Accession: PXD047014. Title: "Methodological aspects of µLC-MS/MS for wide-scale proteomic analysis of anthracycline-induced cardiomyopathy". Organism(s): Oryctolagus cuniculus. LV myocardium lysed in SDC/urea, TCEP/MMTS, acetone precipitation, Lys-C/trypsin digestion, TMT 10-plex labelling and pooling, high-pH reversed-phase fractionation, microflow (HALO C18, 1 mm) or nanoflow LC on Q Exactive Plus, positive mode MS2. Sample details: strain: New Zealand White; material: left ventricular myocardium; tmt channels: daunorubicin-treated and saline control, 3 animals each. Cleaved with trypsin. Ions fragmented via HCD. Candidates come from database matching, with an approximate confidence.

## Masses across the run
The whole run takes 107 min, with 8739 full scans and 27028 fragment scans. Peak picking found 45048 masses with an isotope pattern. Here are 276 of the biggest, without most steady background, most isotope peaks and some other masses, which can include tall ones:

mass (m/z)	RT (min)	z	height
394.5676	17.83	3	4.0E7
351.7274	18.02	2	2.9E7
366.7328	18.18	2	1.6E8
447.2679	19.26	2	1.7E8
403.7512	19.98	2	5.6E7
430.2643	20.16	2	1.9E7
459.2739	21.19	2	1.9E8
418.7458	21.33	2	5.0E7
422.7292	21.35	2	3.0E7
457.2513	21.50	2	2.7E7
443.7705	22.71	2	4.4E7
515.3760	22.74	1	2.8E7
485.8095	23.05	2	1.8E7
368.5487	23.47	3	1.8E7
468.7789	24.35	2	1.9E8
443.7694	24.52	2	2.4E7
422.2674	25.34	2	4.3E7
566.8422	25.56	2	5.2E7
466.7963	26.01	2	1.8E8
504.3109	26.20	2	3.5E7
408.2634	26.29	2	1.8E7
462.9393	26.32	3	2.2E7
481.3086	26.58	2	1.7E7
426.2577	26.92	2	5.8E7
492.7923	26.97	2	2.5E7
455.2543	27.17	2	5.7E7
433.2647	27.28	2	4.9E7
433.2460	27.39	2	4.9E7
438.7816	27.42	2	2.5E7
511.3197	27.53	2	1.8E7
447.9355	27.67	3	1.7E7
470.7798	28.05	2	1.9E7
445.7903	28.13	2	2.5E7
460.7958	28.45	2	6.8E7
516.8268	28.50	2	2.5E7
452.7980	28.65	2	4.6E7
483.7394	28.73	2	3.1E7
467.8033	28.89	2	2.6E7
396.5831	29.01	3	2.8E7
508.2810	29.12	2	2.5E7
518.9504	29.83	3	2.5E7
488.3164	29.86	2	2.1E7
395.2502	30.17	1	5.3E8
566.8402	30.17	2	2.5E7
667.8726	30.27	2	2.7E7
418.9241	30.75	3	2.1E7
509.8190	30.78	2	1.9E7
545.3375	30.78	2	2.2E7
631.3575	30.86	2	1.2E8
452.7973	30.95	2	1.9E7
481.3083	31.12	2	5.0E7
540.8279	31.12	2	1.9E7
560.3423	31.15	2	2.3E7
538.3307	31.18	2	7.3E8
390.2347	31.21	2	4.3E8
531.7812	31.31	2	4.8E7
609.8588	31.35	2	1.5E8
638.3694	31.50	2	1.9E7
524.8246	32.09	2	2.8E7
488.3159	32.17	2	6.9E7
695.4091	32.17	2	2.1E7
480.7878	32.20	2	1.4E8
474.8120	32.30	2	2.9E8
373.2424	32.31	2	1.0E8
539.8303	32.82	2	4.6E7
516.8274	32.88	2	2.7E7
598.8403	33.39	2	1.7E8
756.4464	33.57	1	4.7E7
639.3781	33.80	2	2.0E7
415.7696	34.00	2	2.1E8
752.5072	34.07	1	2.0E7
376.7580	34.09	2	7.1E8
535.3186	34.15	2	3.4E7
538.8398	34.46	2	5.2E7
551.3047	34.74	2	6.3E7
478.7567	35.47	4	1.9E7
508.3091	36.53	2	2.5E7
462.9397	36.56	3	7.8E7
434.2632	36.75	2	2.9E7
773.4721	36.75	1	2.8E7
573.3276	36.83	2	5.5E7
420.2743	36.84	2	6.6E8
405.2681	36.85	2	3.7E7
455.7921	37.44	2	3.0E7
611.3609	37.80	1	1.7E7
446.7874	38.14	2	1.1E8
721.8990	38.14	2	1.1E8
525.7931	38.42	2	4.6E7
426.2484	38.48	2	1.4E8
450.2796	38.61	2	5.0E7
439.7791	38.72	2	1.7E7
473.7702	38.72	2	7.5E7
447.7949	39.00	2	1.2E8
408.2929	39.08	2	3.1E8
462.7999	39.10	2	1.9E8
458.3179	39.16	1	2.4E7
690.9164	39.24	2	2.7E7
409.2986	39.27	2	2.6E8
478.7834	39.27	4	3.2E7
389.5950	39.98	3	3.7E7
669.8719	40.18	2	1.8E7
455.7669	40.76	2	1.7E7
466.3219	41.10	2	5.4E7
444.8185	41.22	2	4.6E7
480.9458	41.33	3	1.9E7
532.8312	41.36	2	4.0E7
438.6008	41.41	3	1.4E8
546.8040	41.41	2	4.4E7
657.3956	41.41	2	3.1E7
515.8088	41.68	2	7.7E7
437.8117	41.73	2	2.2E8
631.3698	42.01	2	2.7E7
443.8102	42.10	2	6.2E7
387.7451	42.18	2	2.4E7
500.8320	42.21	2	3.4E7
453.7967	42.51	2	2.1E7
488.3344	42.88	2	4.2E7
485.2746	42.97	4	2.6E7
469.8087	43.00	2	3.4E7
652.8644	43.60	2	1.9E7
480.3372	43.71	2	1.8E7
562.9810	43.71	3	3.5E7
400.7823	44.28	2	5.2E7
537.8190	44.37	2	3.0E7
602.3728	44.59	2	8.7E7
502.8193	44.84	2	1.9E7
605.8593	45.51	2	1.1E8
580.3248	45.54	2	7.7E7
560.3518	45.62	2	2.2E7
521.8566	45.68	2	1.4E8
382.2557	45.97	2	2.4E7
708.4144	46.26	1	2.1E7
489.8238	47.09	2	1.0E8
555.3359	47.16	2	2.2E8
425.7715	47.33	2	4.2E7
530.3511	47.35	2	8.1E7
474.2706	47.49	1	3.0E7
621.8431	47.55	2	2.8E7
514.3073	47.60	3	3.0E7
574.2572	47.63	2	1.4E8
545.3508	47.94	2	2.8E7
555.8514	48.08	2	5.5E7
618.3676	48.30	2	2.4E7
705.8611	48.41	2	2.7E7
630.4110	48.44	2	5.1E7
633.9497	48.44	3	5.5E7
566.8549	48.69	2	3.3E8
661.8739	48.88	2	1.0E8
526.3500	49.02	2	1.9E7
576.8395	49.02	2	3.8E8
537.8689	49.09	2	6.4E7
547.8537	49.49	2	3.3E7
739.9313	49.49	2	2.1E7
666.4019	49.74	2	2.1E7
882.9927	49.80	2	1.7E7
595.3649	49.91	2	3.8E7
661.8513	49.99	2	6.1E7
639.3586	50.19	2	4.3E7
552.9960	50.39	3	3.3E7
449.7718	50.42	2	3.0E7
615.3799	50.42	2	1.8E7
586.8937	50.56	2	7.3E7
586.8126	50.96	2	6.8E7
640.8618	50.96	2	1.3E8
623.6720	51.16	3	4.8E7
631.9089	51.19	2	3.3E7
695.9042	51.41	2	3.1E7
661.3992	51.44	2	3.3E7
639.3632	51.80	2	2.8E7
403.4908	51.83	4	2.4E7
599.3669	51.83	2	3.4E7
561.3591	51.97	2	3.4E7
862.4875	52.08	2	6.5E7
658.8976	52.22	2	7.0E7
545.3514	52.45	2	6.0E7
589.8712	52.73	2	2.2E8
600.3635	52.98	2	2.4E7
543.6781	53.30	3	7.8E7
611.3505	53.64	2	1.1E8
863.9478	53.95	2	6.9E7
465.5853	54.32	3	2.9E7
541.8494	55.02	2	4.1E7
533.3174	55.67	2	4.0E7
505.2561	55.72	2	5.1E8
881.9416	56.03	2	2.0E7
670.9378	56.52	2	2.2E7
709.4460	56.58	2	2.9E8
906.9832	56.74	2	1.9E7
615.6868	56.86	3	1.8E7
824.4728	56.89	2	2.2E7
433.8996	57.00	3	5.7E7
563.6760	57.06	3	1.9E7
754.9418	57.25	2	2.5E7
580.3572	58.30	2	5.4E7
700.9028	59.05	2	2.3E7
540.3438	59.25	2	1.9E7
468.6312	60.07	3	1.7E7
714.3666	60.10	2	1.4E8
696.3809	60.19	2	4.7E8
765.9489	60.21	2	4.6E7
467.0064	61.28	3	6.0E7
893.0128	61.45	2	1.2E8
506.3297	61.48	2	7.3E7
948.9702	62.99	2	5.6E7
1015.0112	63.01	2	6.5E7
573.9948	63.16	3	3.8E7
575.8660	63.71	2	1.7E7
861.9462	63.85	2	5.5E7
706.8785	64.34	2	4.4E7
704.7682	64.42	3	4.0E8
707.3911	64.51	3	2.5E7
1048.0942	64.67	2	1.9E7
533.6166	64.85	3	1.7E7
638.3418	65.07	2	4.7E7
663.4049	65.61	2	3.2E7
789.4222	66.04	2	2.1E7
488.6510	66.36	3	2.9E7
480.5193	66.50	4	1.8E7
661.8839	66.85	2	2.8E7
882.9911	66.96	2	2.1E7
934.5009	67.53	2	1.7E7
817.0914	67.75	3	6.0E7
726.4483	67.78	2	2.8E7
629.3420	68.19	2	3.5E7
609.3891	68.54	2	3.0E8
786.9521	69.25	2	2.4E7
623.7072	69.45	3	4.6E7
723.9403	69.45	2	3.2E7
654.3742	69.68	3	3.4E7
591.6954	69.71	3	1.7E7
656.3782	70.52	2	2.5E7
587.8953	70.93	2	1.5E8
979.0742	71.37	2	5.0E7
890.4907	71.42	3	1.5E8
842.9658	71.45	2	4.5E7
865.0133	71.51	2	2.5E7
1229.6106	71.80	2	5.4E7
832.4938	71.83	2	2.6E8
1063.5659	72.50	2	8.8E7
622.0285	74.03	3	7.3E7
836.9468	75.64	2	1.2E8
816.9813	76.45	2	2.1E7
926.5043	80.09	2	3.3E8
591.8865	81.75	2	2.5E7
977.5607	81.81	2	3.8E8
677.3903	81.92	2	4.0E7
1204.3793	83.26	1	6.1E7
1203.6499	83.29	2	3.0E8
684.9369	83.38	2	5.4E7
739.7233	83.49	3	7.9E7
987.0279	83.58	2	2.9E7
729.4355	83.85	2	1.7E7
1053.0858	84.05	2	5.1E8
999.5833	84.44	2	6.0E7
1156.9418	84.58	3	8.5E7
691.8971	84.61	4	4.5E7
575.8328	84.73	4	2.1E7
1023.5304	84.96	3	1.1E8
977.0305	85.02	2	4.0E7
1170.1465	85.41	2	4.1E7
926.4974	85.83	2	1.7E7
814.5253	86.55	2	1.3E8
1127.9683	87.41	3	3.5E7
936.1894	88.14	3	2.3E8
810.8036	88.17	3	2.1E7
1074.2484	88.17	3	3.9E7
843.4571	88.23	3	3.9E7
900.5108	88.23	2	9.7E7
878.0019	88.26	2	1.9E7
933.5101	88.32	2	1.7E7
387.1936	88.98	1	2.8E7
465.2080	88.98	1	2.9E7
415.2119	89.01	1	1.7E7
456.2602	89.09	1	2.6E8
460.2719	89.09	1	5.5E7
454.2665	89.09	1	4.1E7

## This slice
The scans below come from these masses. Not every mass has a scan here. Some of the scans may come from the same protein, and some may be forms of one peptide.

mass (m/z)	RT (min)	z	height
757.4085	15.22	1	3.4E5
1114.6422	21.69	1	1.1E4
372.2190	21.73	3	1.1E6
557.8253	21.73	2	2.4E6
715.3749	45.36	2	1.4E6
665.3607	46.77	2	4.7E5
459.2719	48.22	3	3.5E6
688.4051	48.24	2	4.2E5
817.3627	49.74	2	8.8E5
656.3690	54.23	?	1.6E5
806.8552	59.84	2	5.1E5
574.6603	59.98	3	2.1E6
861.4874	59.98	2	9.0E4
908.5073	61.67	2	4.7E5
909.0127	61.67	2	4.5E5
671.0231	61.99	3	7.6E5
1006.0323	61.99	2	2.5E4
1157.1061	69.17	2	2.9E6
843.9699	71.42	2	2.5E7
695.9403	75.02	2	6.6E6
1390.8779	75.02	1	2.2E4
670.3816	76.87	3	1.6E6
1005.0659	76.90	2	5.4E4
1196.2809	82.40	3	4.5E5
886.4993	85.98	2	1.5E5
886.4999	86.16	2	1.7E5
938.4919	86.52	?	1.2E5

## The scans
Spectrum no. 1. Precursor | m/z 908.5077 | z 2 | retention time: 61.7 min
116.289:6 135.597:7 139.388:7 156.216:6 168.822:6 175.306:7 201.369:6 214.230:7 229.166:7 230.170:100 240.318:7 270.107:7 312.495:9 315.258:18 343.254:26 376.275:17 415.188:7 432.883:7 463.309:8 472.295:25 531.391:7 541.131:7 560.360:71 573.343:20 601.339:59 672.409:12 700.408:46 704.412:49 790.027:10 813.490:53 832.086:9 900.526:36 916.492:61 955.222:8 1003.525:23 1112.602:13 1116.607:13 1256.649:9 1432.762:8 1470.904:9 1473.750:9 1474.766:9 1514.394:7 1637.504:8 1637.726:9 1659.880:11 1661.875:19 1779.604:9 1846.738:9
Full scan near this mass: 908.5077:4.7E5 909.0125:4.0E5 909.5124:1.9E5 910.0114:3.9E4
Fragment matches: 376.28 = y1 +K(tmt), 463.31 = y2 +S, 560.36 = y3 +P, 704.41 = y5 +GS, 916.49 = y7 +PD, 1003.53 = y8 +S, 1116.61 = y9 +L, 1473.75 = y12 +EEV, 343.25 = b1 +(tmt)-I, 472.30 = b2 +E, 601.34 = b3 +E, 700.41 = b4 +V, 813.49 = b5 +L, 900.53 = b6 +S, 1112.60 = b8 +PD, 1256.65 = b10 +GS, 315.26 = a1, 573.34 = a3, 672.41 = a4, 270.11 = int(PDG), 230.17 = whole tag, 1474.77 = y12 iso1
Possible sequences:
1. (tmt)-IEEVLSPDGSPSK(tmt) - 99%

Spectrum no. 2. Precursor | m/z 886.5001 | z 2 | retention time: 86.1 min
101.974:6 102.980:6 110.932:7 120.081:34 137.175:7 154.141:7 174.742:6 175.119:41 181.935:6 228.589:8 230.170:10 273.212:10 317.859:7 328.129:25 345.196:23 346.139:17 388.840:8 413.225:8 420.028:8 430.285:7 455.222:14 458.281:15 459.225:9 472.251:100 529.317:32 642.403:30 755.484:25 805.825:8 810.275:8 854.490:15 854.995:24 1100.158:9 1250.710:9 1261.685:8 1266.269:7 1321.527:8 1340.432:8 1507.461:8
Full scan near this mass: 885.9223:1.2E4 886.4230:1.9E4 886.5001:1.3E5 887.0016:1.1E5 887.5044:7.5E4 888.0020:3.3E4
Fragment matches: 175.12 = y1 +R, 472.25 = y4 +PAE, 345.20 = b1 +(tmt)-D, 458.28 = b2 +L, 529.32 = b3 +A, 642.40 = b4 +I, 755.48 = b5 +L, 455.22 = y4-NH3, 1250.71 = y12-CH4SO, 430.29 = a2, 854.49 = p-CH4SO++, 230.17 = whole tag, 855.00 = p-CH4SO++ iso1
Possible sequences:
1. (tmt)-DLAILLGM(ox)LDPAER - 99%

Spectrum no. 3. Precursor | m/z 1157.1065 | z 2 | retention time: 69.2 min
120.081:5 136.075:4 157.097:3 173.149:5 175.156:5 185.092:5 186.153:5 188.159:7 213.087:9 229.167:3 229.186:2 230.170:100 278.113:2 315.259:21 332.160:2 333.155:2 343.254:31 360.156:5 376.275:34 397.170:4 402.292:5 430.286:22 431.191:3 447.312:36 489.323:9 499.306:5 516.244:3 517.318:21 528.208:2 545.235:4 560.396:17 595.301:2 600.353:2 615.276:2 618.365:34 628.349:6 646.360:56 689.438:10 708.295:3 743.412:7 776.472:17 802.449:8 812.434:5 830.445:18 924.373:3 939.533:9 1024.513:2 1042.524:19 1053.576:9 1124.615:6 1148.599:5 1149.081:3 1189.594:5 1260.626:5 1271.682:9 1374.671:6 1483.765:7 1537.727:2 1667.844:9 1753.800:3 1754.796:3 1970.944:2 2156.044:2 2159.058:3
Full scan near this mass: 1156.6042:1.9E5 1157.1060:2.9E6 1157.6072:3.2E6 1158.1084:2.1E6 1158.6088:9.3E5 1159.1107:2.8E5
Fragment matches: 376.28 = y1 +K(tmt), 447.31 = y2 +A, 560.40 = y3 +I, 689.44 = y4 +E, 776.47 = y5 +S, 939.53 = y6 +Y, 1053.58 = y7 +N, 1124.62 = y8 +A, 1271.68 = y9 +F, 1483.77 = y11 +PD, 1667.84 = y13 +PS, 1970.94 = y16 +SSE, 343.25 = b1 +(tmt)-L, 430.29 = b2 +S, 517.32 = b3 +S, 646.36 = b4 +E, 743.41 = b5 +P, 830.45 = b6 +S, 1042.52 = b8 +PD, 1189.59 = b9 +F, 1260.63 = b10 +A, 1374.67 = b11 +N, 1537.73 = b12 +Y, 1753.80 = b14 +SE, 499.31 = b3-H2O, 628.35 = b4-H2O, 812.43 = b6-H2O, 1024.51 = b8-H2O, 315.26 = a1, 402.29 = a2, 489.32 = a3, 618.37 = a4, 802.45 = a6, 1148.60 = p-NH3++, 157.10 = int(PS-CO), 185.09 = int(PS), 213.09 = int(PD), 278.11 = int(NY), 333.16 = int(FAN), 360.16 = int(PDF), 397.17 = int(PSPD), 431.19 = int(PDFA), 545.24 = int(PDFAN), 615.28 = int(PSPDFA), 708.30 = int(PDFANY), 120.08 = imm. F, 136.08 = imm. Y, 230.17 = whole tag, 1754.80 = b14 iso1
Possible sequences:
1. (tmt)-LSSEPSPDFANYSEIAK(tmt) - 99%

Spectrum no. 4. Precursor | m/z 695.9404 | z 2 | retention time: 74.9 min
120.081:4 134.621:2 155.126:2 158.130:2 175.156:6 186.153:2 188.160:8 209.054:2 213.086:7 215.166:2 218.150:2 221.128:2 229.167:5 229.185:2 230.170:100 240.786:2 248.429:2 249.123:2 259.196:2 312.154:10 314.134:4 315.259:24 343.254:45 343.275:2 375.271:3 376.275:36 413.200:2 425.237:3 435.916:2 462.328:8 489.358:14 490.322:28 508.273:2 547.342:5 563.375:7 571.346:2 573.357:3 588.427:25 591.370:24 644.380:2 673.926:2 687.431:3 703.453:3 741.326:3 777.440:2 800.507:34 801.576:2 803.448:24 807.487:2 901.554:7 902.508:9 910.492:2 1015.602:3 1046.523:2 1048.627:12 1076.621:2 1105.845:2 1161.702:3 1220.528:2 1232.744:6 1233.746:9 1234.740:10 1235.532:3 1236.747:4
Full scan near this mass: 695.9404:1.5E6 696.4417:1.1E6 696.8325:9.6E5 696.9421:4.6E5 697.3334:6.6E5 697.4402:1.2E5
Fragment matches: 376.28 = y1 +K(tmt), 489.36 = y2 +I, 588.43 = y3 +V, 703.45 = y4 +D, 800.51 = y5 +P, 901.55 = y6 +T, 1048.63 = y7 +F, 343.25 = b1 +(tmt)-L, 490.32 = b2 +F, 591.37 = b3 +T, 803.45 = b5 +PD, 1015.60 = b7 +VI, 573.36 = b3-H2O, 315.26 = a1, 462.33 = a2, 563.38 = a3, 687.43 = p-NH3++, 213.09 = int(PD), 221.13 = int(FT-CO), 249.12 = int(FT), 312.15 = int(PDV), 314.13 = int(TPD), 413.20 = int(TPDV), 425.24 = int(PDVI), 120.08 = imm. F, 230.17 = whole tag
Possible sequences:
1. (tmt)-LFTPDVIK(tmt) - 99%

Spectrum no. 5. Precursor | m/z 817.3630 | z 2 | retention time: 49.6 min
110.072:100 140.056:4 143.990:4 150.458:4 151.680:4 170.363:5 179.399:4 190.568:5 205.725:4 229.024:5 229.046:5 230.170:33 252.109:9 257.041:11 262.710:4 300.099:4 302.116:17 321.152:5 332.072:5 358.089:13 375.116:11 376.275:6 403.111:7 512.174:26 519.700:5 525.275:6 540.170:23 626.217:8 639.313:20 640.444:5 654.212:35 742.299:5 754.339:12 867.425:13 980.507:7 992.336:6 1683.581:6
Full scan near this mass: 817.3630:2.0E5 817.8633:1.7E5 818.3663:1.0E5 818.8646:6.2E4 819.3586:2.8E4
Fragment matches: none
Possible sequences: no reliable match

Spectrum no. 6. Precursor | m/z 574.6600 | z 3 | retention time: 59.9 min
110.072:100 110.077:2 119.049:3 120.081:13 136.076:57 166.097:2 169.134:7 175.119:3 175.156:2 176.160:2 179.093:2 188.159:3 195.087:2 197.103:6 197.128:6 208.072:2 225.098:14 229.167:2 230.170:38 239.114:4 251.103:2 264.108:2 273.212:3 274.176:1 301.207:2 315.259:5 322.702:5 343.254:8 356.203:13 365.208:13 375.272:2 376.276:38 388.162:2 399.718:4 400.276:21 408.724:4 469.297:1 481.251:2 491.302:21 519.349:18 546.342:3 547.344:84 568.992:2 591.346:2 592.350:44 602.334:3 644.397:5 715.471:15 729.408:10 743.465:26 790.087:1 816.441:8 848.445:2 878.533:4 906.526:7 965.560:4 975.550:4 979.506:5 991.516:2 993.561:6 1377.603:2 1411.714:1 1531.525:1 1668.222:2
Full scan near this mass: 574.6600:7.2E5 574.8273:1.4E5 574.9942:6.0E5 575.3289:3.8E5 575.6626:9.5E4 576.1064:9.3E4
Fragment matches: 376.28 = y1 +K(tmt), 491.30 = y2 +D, 592.35 = y3 +T, 729.41 = y4 +H, 365.21 = y4++, 816.44 = y5 +S, 408.72 = y5++, 979.51 = y6 +Y, 343.25 = b1 +(tmt)-L, 400.28 = b2 +G, 547.34 = b3 +F, 644.40 = b4 +P, 743.47 = b5 +V, 906.53 = b6 +Y, 993.56 = b7 +S, 356.20 = y4-H2O++, 399.72 = y5-H2O++, 481.25 = y6-H2O++, 975.55 = b7-H2O, 315.26 = a1, 519.35 = a3, 715.47 = a5, 878.53 = a6, 965.56 = a7, 169.13 = int(PV-CO), 197.10 = int(SH-CO), 197.13 = int(PV), 225.10 = int(SH), 239.11 = int(HT), 251.10 = int(YS), 388.16 = int(YSH), 110.07 = imm. H, 120.08 = imm. F, 136.08 = imm. Y, 230.17 = whole tag
Possible sequences:
1. (tmt)-LGFPVYSHTDK(tmt) - 99%

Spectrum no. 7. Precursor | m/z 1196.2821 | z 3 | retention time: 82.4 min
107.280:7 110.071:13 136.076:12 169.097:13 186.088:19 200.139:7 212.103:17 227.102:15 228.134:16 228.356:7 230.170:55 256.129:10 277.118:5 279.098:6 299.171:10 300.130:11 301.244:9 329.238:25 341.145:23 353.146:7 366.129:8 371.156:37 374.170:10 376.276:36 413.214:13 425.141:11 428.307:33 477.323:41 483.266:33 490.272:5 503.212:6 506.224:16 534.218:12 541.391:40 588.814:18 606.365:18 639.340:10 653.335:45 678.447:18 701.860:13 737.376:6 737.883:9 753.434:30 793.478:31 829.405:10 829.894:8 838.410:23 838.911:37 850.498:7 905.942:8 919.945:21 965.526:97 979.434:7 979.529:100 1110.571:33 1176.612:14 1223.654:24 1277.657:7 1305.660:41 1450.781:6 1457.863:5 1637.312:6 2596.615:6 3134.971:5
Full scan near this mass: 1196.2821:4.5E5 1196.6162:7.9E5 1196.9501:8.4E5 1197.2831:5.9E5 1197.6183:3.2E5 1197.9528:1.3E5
Fragment matches: 376.28 = y1 +K(tmt), 477.32 = y2 +T, 606.37 = y3 +E, 753.43 = y4 +F, 979.53 = y6 +PE, 490.27 = y6++, 1110.57 = y7 +M, 1223.65 = y8 +I, 1450.78 = y10 +NI, 329.24 = b1 +(tmt)-V, 428.31 = b2 +V, 541.39 = b3 +L, 678.45 = b4 +H, 793.48 = b5 +D, 850.50 = b6 +G, 965.53 = b7 +D, 483.27 = b7++, 1176.61 = b9 +PN, 588.81 = b9++, 1305.66 = b10 +E, 653.34 = b10++, 701.86 = b11++ +P, 737.38 = b12++ +A, 838.41 = b14++ +SD, 919.95 = b15++ +Y, 829.41 = b14-H2O++, 829.89 = b14-NH3++, 301.24 = a1, 169.10 = int(PA), 186.09 = int(NA), 200.14 = int(IN-CO), 212.10 = int(PN), 227.10 = int(EP), 228.13 = int(IN), 256.13 = int(PAS), 277.12 = int(EF), 279.10 = int(DY), 299.17 = int(INA), 300.13 = int(NAN), 341.15 = int(PNE), 366.13 = int(SDY), 371.16 = int(PASD), 374.17 = int(PEF), 413.21 = int(INAN), 425.14 = int(HDGD), 503.21 = int(PEFE), 506.22 = int(DYIN), 534.22 = int(PASDY), 110.07 = imm. H, 136.08 = imm. Y, 230.17 = whole tag, 737.88 = b12++ iso1, 838.91 = b14++ iso1
Possible sequences:
1. (tmt)-VVLHDGDPNEPASDYINANIIMPEFETK(tmt) - 99%

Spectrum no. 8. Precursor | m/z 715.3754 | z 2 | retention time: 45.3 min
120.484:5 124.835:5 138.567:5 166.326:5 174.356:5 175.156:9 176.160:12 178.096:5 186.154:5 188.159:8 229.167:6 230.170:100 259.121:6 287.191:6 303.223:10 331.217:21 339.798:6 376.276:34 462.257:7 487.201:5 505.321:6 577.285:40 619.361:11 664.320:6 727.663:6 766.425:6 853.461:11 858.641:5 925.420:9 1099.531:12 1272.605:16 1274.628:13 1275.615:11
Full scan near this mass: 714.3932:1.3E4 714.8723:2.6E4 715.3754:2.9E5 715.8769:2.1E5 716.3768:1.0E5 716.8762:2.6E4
Fragment matches: 376.28 = y1 +K(tmt), 505.32 = y2 +E, 619.36 = y3 +N, 766.43 = y4 +F, 853.46 = y5 +S, 1099.53 = y7 +MD, 331.22 = b1 +(tmt)-T, 462.26 = b2 +M, 577.29 = b3 +D, 664.32 = b4 +S, 925.42 = b6 +FN, 303.22 = a1, 230.17 = whole tag
Possible sequences:
1. (tmt)-TMDSFNEK(tmt) - 99%

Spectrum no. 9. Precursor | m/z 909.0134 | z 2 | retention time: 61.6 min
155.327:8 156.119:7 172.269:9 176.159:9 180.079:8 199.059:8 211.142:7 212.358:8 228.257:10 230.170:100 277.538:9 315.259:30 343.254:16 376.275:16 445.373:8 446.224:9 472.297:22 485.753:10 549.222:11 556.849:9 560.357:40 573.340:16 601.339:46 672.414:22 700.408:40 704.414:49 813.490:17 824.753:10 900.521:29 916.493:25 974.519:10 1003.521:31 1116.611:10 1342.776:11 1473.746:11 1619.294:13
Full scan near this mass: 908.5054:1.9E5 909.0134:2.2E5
Fragment matches: 376.28 = y1 +K(tmt), 560.36 = y3 +PS, 704.41 = y5 +GS, 916.49 = y7 +PD, 1003.52 = y8 +S, 1116.61 = y9 +L, 343.25 = b1 +(tmt)-I, 472.30 = b2 +E, 601.34 = b3 +E, 700.41 = b4 +V, 813.49 = b5 +L, 900.52 = b6 +S, 315.26 = a1, 573.34 = a3, 672.41 = a4, 230.17 = whole tag
Possible sequences:
1. (tmt)-IEEVLSPDGSPSK(tmt) as its M+1 isotope - 99%

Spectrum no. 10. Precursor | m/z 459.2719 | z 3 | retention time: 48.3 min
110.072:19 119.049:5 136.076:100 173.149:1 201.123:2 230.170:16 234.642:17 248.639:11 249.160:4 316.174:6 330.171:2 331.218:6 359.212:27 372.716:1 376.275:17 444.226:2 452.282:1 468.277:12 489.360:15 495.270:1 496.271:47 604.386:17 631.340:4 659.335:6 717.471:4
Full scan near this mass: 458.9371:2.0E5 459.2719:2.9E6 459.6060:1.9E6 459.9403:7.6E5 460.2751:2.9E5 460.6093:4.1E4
Fragment matches: 376.28 = y1 +K(tmt), 489.36 = y2 +L, 604.39 = y3 +D, 717.47 = y4 +I, 359.21 = b1 +(tmt)-E, 496.27 = b2 +H, 248.64 = b2++, 659.34 = b3 +Y, 330.17 = b3++, 444.23 = b5++ +ID, 331.22 = a1, 468.28 = a2, 631.34 = a3, 110.07 = imm. H, 136.08 = imm. Y, 230.17 = whole tag
Possible sequences:
1. (tmt)-EHYIDLK(tmt) - 99%

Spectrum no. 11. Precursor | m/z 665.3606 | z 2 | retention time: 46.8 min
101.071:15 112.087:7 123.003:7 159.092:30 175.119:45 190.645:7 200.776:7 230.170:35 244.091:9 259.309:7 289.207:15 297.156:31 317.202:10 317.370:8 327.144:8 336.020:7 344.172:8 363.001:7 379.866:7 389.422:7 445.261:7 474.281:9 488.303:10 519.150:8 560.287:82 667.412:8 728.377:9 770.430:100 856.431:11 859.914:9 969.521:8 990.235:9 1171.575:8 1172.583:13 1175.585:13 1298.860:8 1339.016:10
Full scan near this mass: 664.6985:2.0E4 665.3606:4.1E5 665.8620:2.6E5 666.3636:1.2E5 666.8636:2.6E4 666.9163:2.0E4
Fragment matches: 175.12 = y1 +R, 474.28 = y3 +IW, 770.43 = y6 +PAQ, 317.20 = b1 +(tmt)-S, 445.26 = b2 +Q, 560.29 = b3 +D, 728.38 = b5 +PA, 856.43 = b6 +Q, 969.52 = b7 +I, 344.17 = y2-NH3, 289.21 = a1, 244.09 = int(QD), 297.16 = int(PAQ), 101.07 = imm. Q, 112.09 = imm. R-NH3, 159.09 = imm. W, 230.17 = whole tag
Possible sequences:
1. (tmt)-SQDPAQIWR - 99%

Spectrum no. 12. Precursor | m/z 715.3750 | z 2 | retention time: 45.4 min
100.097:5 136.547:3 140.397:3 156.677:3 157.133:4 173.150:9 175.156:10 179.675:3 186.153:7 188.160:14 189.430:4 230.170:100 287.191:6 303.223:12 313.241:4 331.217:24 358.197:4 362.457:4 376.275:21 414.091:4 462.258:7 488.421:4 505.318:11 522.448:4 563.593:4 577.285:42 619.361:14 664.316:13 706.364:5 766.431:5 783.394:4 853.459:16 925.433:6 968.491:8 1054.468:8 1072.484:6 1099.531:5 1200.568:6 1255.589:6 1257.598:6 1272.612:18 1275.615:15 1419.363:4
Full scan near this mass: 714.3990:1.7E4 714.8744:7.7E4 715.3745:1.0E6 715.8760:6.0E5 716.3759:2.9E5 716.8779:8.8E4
Same precursor as scan 8 and at about the same time. Recurring here: that scan's b4, b6, y1, y2, y3, y4, y5 and y7.
Fragment matches: 376.28 = y1 +K(tmt), 505.32 = y2 +E, 619.36 = y3 +N, 766.43 = y4 +F, 853.46 = y5 +S, 968.49 = y6 +D, 1099.53 = y7 +M, 331.22 = b1 +(tmt)-T, 462.26 = b2 +M, 577.29 = b3 +D, 664.32 = b4 +S, 925.43 = b6 +FN, 1054.47 = b7 +E, 303.22 = a1, 706.36 = p-H2O++, 230.17 = whole tag
Possible sequences:
1. (tmt)-TMDSFNEK(tmt) - 99%

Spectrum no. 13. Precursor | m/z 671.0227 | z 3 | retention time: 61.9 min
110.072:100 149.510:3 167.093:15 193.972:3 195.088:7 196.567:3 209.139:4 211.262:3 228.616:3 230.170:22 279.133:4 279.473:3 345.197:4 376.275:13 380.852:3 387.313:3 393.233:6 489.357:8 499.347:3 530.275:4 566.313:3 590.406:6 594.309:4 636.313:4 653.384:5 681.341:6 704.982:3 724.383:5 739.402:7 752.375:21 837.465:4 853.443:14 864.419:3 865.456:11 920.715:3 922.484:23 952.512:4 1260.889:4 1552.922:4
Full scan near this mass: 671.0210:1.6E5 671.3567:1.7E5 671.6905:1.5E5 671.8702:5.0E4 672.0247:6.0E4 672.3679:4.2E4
Fragment matches: 376.28 = y1 +K(tmt), 489.36 = y2 +I, 590.41 = y3 +T, 739.40 = y4 +C(mmts), 853.44 = y5 +N, 952.51 = y6 +V, 393.23 = b1 +(tmt)-Y, 594.31 = b3 +SN, 681.34 = b4 +S, 752.38 = b5 +A, 865.46 = b6 +L, 922.48 = b7 +G, 530.28 = b8++ +H, 566.31 = a3, 724.38 = a5, 837.47 = a6, 167.09 = int(GH-CO), 195.09 = int(GH), 110.07 = imm. H, 230.17 = whole tag
Possible sequences:
1. (tmt)-YSNSALGHVNC(mmts)TIK(tmt) - 99%

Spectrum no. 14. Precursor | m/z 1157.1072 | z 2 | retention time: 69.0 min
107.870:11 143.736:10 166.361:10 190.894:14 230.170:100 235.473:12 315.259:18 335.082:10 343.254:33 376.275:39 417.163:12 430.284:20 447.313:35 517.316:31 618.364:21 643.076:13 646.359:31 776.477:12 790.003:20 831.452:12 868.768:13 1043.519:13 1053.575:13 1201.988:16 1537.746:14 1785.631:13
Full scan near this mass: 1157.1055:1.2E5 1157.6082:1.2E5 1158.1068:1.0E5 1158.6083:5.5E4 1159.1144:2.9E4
Same precursor as scan 3 and at about the same time. The peaks in common include that scan's b2, b3, b4, b12, y1, y2, y5 and y7.
Fragment matches: 376.28 = y1 +K(tmt), 447.31 = y2 +A, 776.48 = y5 +SEI, 1053.58 = y7 +NY, 343.25 = b1 +(tmt)-L, 430.28 = b2 +S, 517.32 = b3 +S, 646.36 = b4 +E, 1537.75 = b12, 315.26 = a1, 618.36 = a4, 230.17 = whole tag
Possible sequences:
1. (tmt)-LSSEPSPDFANYSEIAK(tmt) - 99%

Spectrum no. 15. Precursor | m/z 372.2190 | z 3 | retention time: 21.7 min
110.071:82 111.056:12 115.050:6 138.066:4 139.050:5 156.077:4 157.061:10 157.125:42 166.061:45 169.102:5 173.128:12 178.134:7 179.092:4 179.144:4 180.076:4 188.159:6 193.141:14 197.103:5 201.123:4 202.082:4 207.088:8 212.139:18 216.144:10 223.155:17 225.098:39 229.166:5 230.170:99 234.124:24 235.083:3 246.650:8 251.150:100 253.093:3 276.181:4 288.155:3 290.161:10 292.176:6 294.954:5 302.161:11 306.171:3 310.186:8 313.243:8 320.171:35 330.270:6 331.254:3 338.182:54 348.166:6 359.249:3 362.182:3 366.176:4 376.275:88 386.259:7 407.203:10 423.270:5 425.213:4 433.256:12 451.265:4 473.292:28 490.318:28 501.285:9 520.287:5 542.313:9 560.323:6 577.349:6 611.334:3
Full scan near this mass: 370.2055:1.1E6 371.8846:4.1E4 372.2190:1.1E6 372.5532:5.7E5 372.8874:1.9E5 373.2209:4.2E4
Fragment matches: 376.28 = y1 +K(tmt), 490.32 = y2 +N, 577.35 = y3 +S, 501.29 = y7++, 251.15 = b2 +IH, 338.18 = b3 +S, 451.27 = b4 +L, 359.25 = y1-NH3, 473.29 = y2-NH3, 560.32 = y3-NH3, 320.17 = b3-H2O, 433.26 = b4-H2O, 520.29 = b5-H2O, 223.16 = a2, 310.19 = a3, 423.27 = a4, 173.13 = int(SL-CO), 197.10 = int(HS-CO), 201.12 = int(SL), 202.08 = int(SN), 207.09 = int(HS-H2O), 225.10 = int(HS), 288.16 = int(SLS), 425.21 = int(HSLS), 110.07 = imm. H, 230.17 = whole tag
Possible sequences:
1. IHSLSSNK(tmt) - 99%

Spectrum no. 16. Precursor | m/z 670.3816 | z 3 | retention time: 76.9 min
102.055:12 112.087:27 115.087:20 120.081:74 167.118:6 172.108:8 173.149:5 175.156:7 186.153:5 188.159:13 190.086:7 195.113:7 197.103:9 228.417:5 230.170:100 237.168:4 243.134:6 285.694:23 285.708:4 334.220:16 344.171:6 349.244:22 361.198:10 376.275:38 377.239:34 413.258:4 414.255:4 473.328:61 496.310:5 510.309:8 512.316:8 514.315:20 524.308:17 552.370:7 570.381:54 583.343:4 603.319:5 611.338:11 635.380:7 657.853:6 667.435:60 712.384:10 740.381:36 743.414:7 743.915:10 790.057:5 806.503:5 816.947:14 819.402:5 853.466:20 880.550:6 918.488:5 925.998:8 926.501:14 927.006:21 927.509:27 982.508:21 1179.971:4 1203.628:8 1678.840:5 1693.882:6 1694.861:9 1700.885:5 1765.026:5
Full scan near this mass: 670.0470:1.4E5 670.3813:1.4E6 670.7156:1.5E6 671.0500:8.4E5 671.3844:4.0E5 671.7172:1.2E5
Fragment matches: 376.28 = y1 +K(tmt), 473.33 = y2 +P, 237.17 = y2++, 570.38 = y3 +P, 285.69 = y3++, 667.44 = y4 +P, 334.22 = y4++, 880.55 = y6 +GR, 514.32 = y7++ +F, 635.38 = y9++ +LE, 743.41 = y11++ +SE, 816.95 = y12++ +F, 377.24 = b1 +(tmt)-F, 524.31 = b2 +F, 611.34 = b3 +S, 740.38 = b4 +E, 853.47 = b5 +L, 982.51 = b6 +E, 552.37 = y3-H2O, 806.50 = y5-NH3, 349.24 = a1, 496.31 = a2, 583.34 = a3, 712.38 = a4, 167.12 = int(PP-CO), 195.11 = int(PP), 243.13 = int(EL), 361.20 = int(FGR), 102.06 = imm. E, 112.09 = imm. R-NH3, 120.08 = imm. F, 230.17 = whole tag, 743.92 = y11++ iso1
Possible sequences:
1. (tmt)-FFSELEFGRPPPK(tmt) - 99%

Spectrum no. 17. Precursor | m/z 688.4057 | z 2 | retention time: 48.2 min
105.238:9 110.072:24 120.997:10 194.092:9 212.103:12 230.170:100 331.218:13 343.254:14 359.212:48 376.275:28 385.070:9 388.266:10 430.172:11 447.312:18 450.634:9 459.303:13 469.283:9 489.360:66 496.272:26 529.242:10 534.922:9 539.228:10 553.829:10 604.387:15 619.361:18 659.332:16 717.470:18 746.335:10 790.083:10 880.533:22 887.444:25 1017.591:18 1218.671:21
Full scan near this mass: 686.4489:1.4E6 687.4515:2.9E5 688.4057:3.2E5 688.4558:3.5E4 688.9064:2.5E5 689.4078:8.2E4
Same neutral mass as scan 10, in a different charge state and at about the same time. Recurring here: that scan's b1, b2, b3, y1, y2, y3 and y4.
Fragment matches: 376.28 = y1 +K(tmt), 489.36 = y2 +L, 604.39 = y3 +D, 717.47 = y4 +I, 880.53 = y5 +Y, 1017.59 = y6 +H, 359.21 = b1 +(tmt)-E, 496.27 = b2 +H, 659.33 = b3 +Y, 887.44 = b5 +ID, 331.22 = a1, 529.24 = int(HYID), 110.07 = imm. H, 230.17 = whole tag
Possible sequences:
1. (tmt)-EHYIDLK(tmt) - 99%

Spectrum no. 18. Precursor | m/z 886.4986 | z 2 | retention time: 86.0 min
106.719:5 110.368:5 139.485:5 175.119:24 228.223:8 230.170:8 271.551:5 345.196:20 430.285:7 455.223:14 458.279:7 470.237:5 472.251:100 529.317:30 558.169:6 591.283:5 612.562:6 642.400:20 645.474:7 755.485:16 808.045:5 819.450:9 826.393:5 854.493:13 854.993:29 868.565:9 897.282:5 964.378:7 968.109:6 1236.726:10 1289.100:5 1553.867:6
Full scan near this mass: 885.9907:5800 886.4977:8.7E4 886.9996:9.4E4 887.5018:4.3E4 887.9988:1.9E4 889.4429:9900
The same precursor as scan 2 and at about the same time. Recurring here: that scan's b1, b2, b3, b4, b5, y1 and y4.
Fragment matches: 175.12 = y1 +R, 472.25 = y4 +PAE, 345.20 = b1 +(tmt)-D, 458.28 = b2 +L, 529.32 = b3 +A, 642.40 = b4 +I, 755.49 = b5 +L, 868.57 = b6 +L, 455.22 = y4-NH3, 430.29 = a2, 854.49 = p-CH4SO++, 230.17 = whole tag
Possible sequences:
1. (tmt)-DLAILLGM(ox)LDPAER - 99%

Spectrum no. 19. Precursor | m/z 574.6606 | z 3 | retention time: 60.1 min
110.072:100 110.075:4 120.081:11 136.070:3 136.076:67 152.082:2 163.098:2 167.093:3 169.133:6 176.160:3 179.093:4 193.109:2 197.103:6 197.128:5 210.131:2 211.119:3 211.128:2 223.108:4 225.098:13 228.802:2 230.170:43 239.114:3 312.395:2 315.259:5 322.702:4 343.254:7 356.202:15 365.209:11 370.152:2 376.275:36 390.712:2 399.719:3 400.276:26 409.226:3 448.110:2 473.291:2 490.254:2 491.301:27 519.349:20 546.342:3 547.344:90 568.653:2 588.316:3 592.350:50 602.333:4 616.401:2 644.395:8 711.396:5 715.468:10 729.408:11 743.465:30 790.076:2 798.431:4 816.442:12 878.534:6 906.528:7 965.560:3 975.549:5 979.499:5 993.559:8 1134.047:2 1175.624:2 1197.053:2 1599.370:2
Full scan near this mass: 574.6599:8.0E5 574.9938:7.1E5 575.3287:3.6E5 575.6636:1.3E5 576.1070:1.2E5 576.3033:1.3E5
Same precursor as scan 6 and at about the same time. The peaks in common include that scan's b7, y1, y2, y3, y4, y4++, y5 and y6.
Fragment matches: 376.28 = y1 +K(tmt), 491.30 = y2 +D, 592.35 = y3 +T, 729.41 = y4 +H, 365.21 = y4++, 816.44 = y5 +S, 979.50 = y6 +Y, 490.25 = y6++, 1175.62 = y8 +PV, 588.32 = y8++, 343.25 = b1 +(tmt)-L, 400.28 = b2 +G, 547.34 = b3 +F, 644.40 = b4 +P, 743.47 = b5 +V, 906.53 = b6 +Y, 993.56 = b7 +S, 473.29 = y2-H2O, 711.40 = y4-H2O, 356.20 = y4-H2O++, 798.43 = y5-H2O, 399.72 = y5-H2O++, 975.55 = b7-H2O, 315.26 = a1, 519.35 = a3, 616.40 = a4, 715.47 = a5, 878.53 = a6, 965.56 = a7, 568.65 = p-H2O+++, 169.13 = int(PV-CO), 197.10 = int(SH-CO), 197.13 = int(PV), 211.12 = int(HT-CO), 225.10 = int(SH), 239.11 = int(HT), 110.07 = imm. H, 120.08 = imm. F, 136.08 = imm. Y, 230.17 = whole tag
Possible sequences:
1. (tmt)-LGFPVYSHTDK(tmt) - 99%

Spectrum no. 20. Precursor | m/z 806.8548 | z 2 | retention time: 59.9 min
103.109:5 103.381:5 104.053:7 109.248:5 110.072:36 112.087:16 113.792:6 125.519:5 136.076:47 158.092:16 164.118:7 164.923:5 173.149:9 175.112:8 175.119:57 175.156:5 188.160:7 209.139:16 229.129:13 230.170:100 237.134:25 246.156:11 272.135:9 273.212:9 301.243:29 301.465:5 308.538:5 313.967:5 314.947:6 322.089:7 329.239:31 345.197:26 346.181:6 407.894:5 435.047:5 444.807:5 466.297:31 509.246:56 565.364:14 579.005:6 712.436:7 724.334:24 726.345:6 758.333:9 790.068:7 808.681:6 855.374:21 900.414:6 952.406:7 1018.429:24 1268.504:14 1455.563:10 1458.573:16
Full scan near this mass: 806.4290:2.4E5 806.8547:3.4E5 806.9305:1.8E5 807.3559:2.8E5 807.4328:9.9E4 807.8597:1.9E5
Fragment matches: 175.12 = y1 +R, 246.16 = y2 +A, 758.33 = y6, 1268.50 = y10, 345.20 = b1 +(tmt)-D, 724.33 = b4 +YSE, 855.37 = b5 +M, 1018.43 = b6 +Y, 158.09 = y1-NH3, 229.13 = y2-NH3, 322.09 = int(TC(mmts)A), 104.05 = imm. M, 112.09 = imm. R-NH3, 136.08 = imm. Y, 230.17 = whole tag
Possible sequences:
1. (tmt)-DYSEMYVTC(mmts)AR - 99%

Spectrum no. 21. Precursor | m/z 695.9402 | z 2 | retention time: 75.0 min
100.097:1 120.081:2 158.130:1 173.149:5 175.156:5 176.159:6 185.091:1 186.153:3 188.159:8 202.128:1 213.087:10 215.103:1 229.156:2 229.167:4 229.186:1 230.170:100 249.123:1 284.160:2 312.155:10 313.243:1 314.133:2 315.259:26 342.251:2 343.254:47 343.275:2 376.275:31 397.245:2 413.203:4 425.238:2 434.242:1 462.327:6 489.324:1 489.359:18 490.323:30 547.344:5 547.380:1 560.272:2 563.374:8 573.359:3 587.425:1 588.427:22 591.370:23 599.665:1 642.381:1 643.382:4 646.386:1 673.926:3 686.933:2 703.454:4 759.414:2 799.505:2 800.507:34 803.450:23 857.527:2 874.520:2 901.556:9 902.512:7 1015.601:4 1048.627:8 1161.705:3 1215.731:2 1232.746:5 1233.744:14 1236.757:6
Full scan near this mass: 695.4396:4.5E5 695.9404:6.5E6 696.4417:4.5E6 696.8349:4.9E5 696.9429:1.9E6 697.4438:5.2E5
Same precursor as scan 4 and at about the same time. Shared peaks include scan 4's b7, y1, y2, y3, y4, y5, y6 and y7.
Fragment matches: 376.28 = y1 +K(tmt), 489.36 = y2 +I, 588.43 = y3 +V, 703.45 = y4 +D, 800.51 = y5 +P, 901.56 = y6 +T, 1048.63 = y7 +F, 343.25 = b1 +(tmt)-L, 490.32 = b2 +F, 591.37 = b3 +T, 803.45 = b5 +PD, 902.51 = b6 +V, 1015.60 = b7 +I, 573.36 = b3-H2O, 315.26 = a1, 462.33 = a2, 563.37 = a3, 874.52 = a6, 686.93 = p-H2O++, 185.09 = int(PD-CO), 213.09 = int(PD), 215.10 = int(DV), 249.12 = int(FT), 312.16 = int(PDV), 314.13 = int(TPD), 413.20 = int(TPDV), 425.24 = int(PDVI), 120.08 = imm. F, 230.17 = whole tag
Possible sequences:
1. (tmt)-LFTPDVIK(tmt) - 99%

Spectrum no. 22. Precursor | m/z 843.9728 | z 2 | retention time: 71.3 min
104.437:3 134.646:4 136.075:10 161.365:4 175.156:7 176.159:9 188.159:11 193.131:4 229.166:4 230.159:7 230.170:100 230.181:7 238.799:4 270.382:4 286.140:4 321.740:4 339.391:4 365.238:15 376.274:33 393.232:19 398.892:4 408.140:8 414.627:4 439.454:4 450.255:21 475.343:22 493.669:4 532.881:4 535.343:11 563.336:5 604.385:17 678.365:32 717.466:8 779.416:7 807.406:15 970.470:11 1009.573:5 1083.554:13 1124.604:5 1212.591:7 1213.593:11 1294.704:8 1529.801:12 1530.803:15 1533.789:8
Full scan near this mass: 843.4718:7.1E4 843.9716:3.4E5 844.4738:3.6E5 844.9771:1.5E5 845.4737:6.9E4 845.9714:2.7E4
Fragment matches: 376.27 = y1 +K(tmt), 475.34 = y2 +V, 604.39 = y3 +E, 717.47 = y4 +L, 1009.57 = y6 +EY, 1124.60 = y7 +D, 1294.70 = y9 +GI, 393.23 = b1 +(tmt)-Y, 450.26 = b2 +G, 563.34 = b3 +I, 678.37 = b4 +D, 807.41 = b5 +E, 970.47 = b6 +Y, 1083.55 = b7 +L, 1212.59 = b8 +E, 365.24 = a1, 535.34 = a3, 779.42 = a5, 286.14 = int(GID), 408.14 = int(DEY), 136.08 = imm. Y, 230.17 = whole tag
Possible sequences:
1. (tmt)-YGIDEYLEVK(tmt) - 99%

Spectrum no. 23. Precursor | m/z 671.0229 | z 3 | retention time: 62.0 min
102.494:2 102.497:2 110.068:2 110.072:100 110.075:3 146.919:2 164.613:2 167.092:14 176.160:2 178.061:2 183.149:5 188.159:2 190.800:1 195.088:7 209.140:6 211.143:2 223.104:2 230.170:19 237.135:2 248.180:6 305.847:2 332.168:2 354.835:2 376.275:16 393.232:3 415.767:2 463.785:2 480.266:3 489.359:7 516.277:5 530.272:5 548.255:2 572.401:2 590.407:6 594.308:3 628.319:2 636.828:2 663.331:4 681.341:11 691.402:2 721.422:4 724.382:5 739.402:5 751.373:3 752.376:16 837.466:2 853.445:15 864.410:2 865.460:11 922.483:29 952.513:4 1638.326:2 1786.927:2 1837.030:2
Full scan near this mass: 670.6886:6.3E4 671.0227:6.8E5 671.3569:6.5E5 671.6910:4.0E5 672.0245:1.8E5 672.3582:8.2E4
Same precursor as scan 13 and at about the same time. Shared peaks include that scan's b7, b8++, y1, y2, y3, y4, y5 and y6.
Fragment matches: 376.28 = y1 +K(tmt), 489.36 = y2 +I, 590.41 = y3 +T, 739.40 = y4 +C(mmts), 853.45 = y5 +N, 952.51 = y6 +V, 393.23 = b1 +(tmt)-Y, 480.27 = b2 +S, 594.31 = b3 +N, 681.34 = b4 +S, 752.38 = b5 +A, 865.46 = b6 +L, 922.48 = b7 +G, 530.27 = b8++ +H, 636.83 = b10++ +VN, 572.40 = y3-H2O, 663.33 = b4-H2O, 628.32 = b10-NH3++, 724.38 = a5, 837.47 = a6, 167.09 = int(GH-CO), 195.09 = int(GH), 209.14 = int(HV-CO), 237.14 = int(HV), 110.07 = imm. H, 230.17 = whole tag
Possible sequences:
1. (tmt)-YSNSALGHVNC(mmts)TIK(tmt) - 99%

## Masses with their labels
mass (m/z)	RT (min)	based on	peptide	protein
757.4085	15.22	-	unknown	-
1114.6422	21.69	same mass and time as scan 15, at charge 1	IHSLSSNK(tmt)	SORBS2
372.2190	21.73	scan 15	IHSLSSNK(tmt)	SORBS2
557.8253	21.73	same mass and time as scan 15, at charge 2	IHSLSSNK(tmt)	SORBS2
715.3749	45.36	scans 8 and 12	(tmt)-TMDSFNEK(tmt)	RTN4
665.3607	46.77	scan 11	(tmt)-SQDPAQIWR	ALDH5A1
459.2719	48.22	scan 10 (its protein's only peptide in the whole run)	(tmt)-EHYIDLK(tmt)	NME1 (rests on one peptide)
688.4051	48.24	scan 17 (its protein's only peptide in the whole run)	(tmt)-EHYIDLK(tmt)	NME1 (rests on one peptide)
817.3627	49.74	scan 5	unknown	-
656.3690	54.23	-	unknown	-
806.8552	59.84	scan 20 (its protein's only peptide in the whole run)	(tmt)-DYSEMYVTC(mmts)AR	RGN (rests on one peptide)
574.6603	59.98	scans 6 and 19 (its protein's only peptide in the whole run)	(tmt)-LGFPVYSHTDK(tmt)	GLYAT (rests on one peptide)
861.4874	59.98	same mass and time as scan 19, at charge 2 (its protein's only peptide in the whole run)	(tmt)-LGFPVYSHTDK(tmt)	GLYAT (rests on one peptide)
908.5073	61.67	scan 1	(tmt)-IEEVLSPDGSPSK(tmt)	ADD3
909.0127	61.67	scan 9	(tmt)-IEEVLSPDGSPSK(tmt) as its M+1 isotope	ADD3
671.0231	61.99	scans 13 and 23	(tmt)-YSNSALGHVNC(mmts)TIK(tmt)	RTN4
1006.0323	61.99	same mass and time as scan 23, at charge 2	(tmt)-YSNSALGHVNC(mmts)TIK(tmt)	RTN4
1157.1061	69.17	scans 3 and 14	(tmt)-LSSEPSPDFANYSEIAK(tmt)	RTN4
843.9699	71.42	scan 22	(tmt)-YGIDEYLEVK(tmt)	ALDH5A1
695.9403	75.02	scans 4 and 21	(tmt)-LFTPDVIK(tmt)	ME2
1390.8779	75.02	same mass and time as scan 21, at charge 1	(tmt)-LFTPDVIK(tmt)	ME2
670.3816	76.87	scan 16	(tmt)-FFSELEFGRPPPK(tmt)	SORBS2
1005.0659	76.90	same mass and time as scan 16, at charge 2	(tmt)-FFSELEFGRPPPK(tmt)	SORBS2
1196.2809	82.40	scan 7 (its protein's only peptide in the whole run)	(tmt)-VVLHDGDPNEPASDYINANIIMPEFETK(tmt)	PTPN11 (rests on one peptide)
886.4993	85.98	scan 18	(tmt)-DLAILLGM(ox)LDPAER	PRDX6
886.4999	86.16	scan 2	(tmt)-DLAILLGM(ox)LDPAER	PRDX6
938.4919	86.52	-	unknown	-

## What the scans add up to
- Scans 3, 8, 12, 13, 14 and 23: 3 peptides of Reticulon (RTN4, G1T2I5). These scans cover residues 285-292, 627-643 and 1009-1022 of its 1110 residues.
- Scans 11 and 22: 2 peptides of Succinate-semialdehyde dehydrogenase (ALDH5A1, G1SIY9). These scans cover residues 459-467 and 506-515 of its 522 residues.
- Scans 15 and 16: 2 peptides of Sorbin and SH3 domain containing 2 (SORBS2, A0A5F9C1X0). These scans cover residues 374-386 and 668-675 of its 747 residues.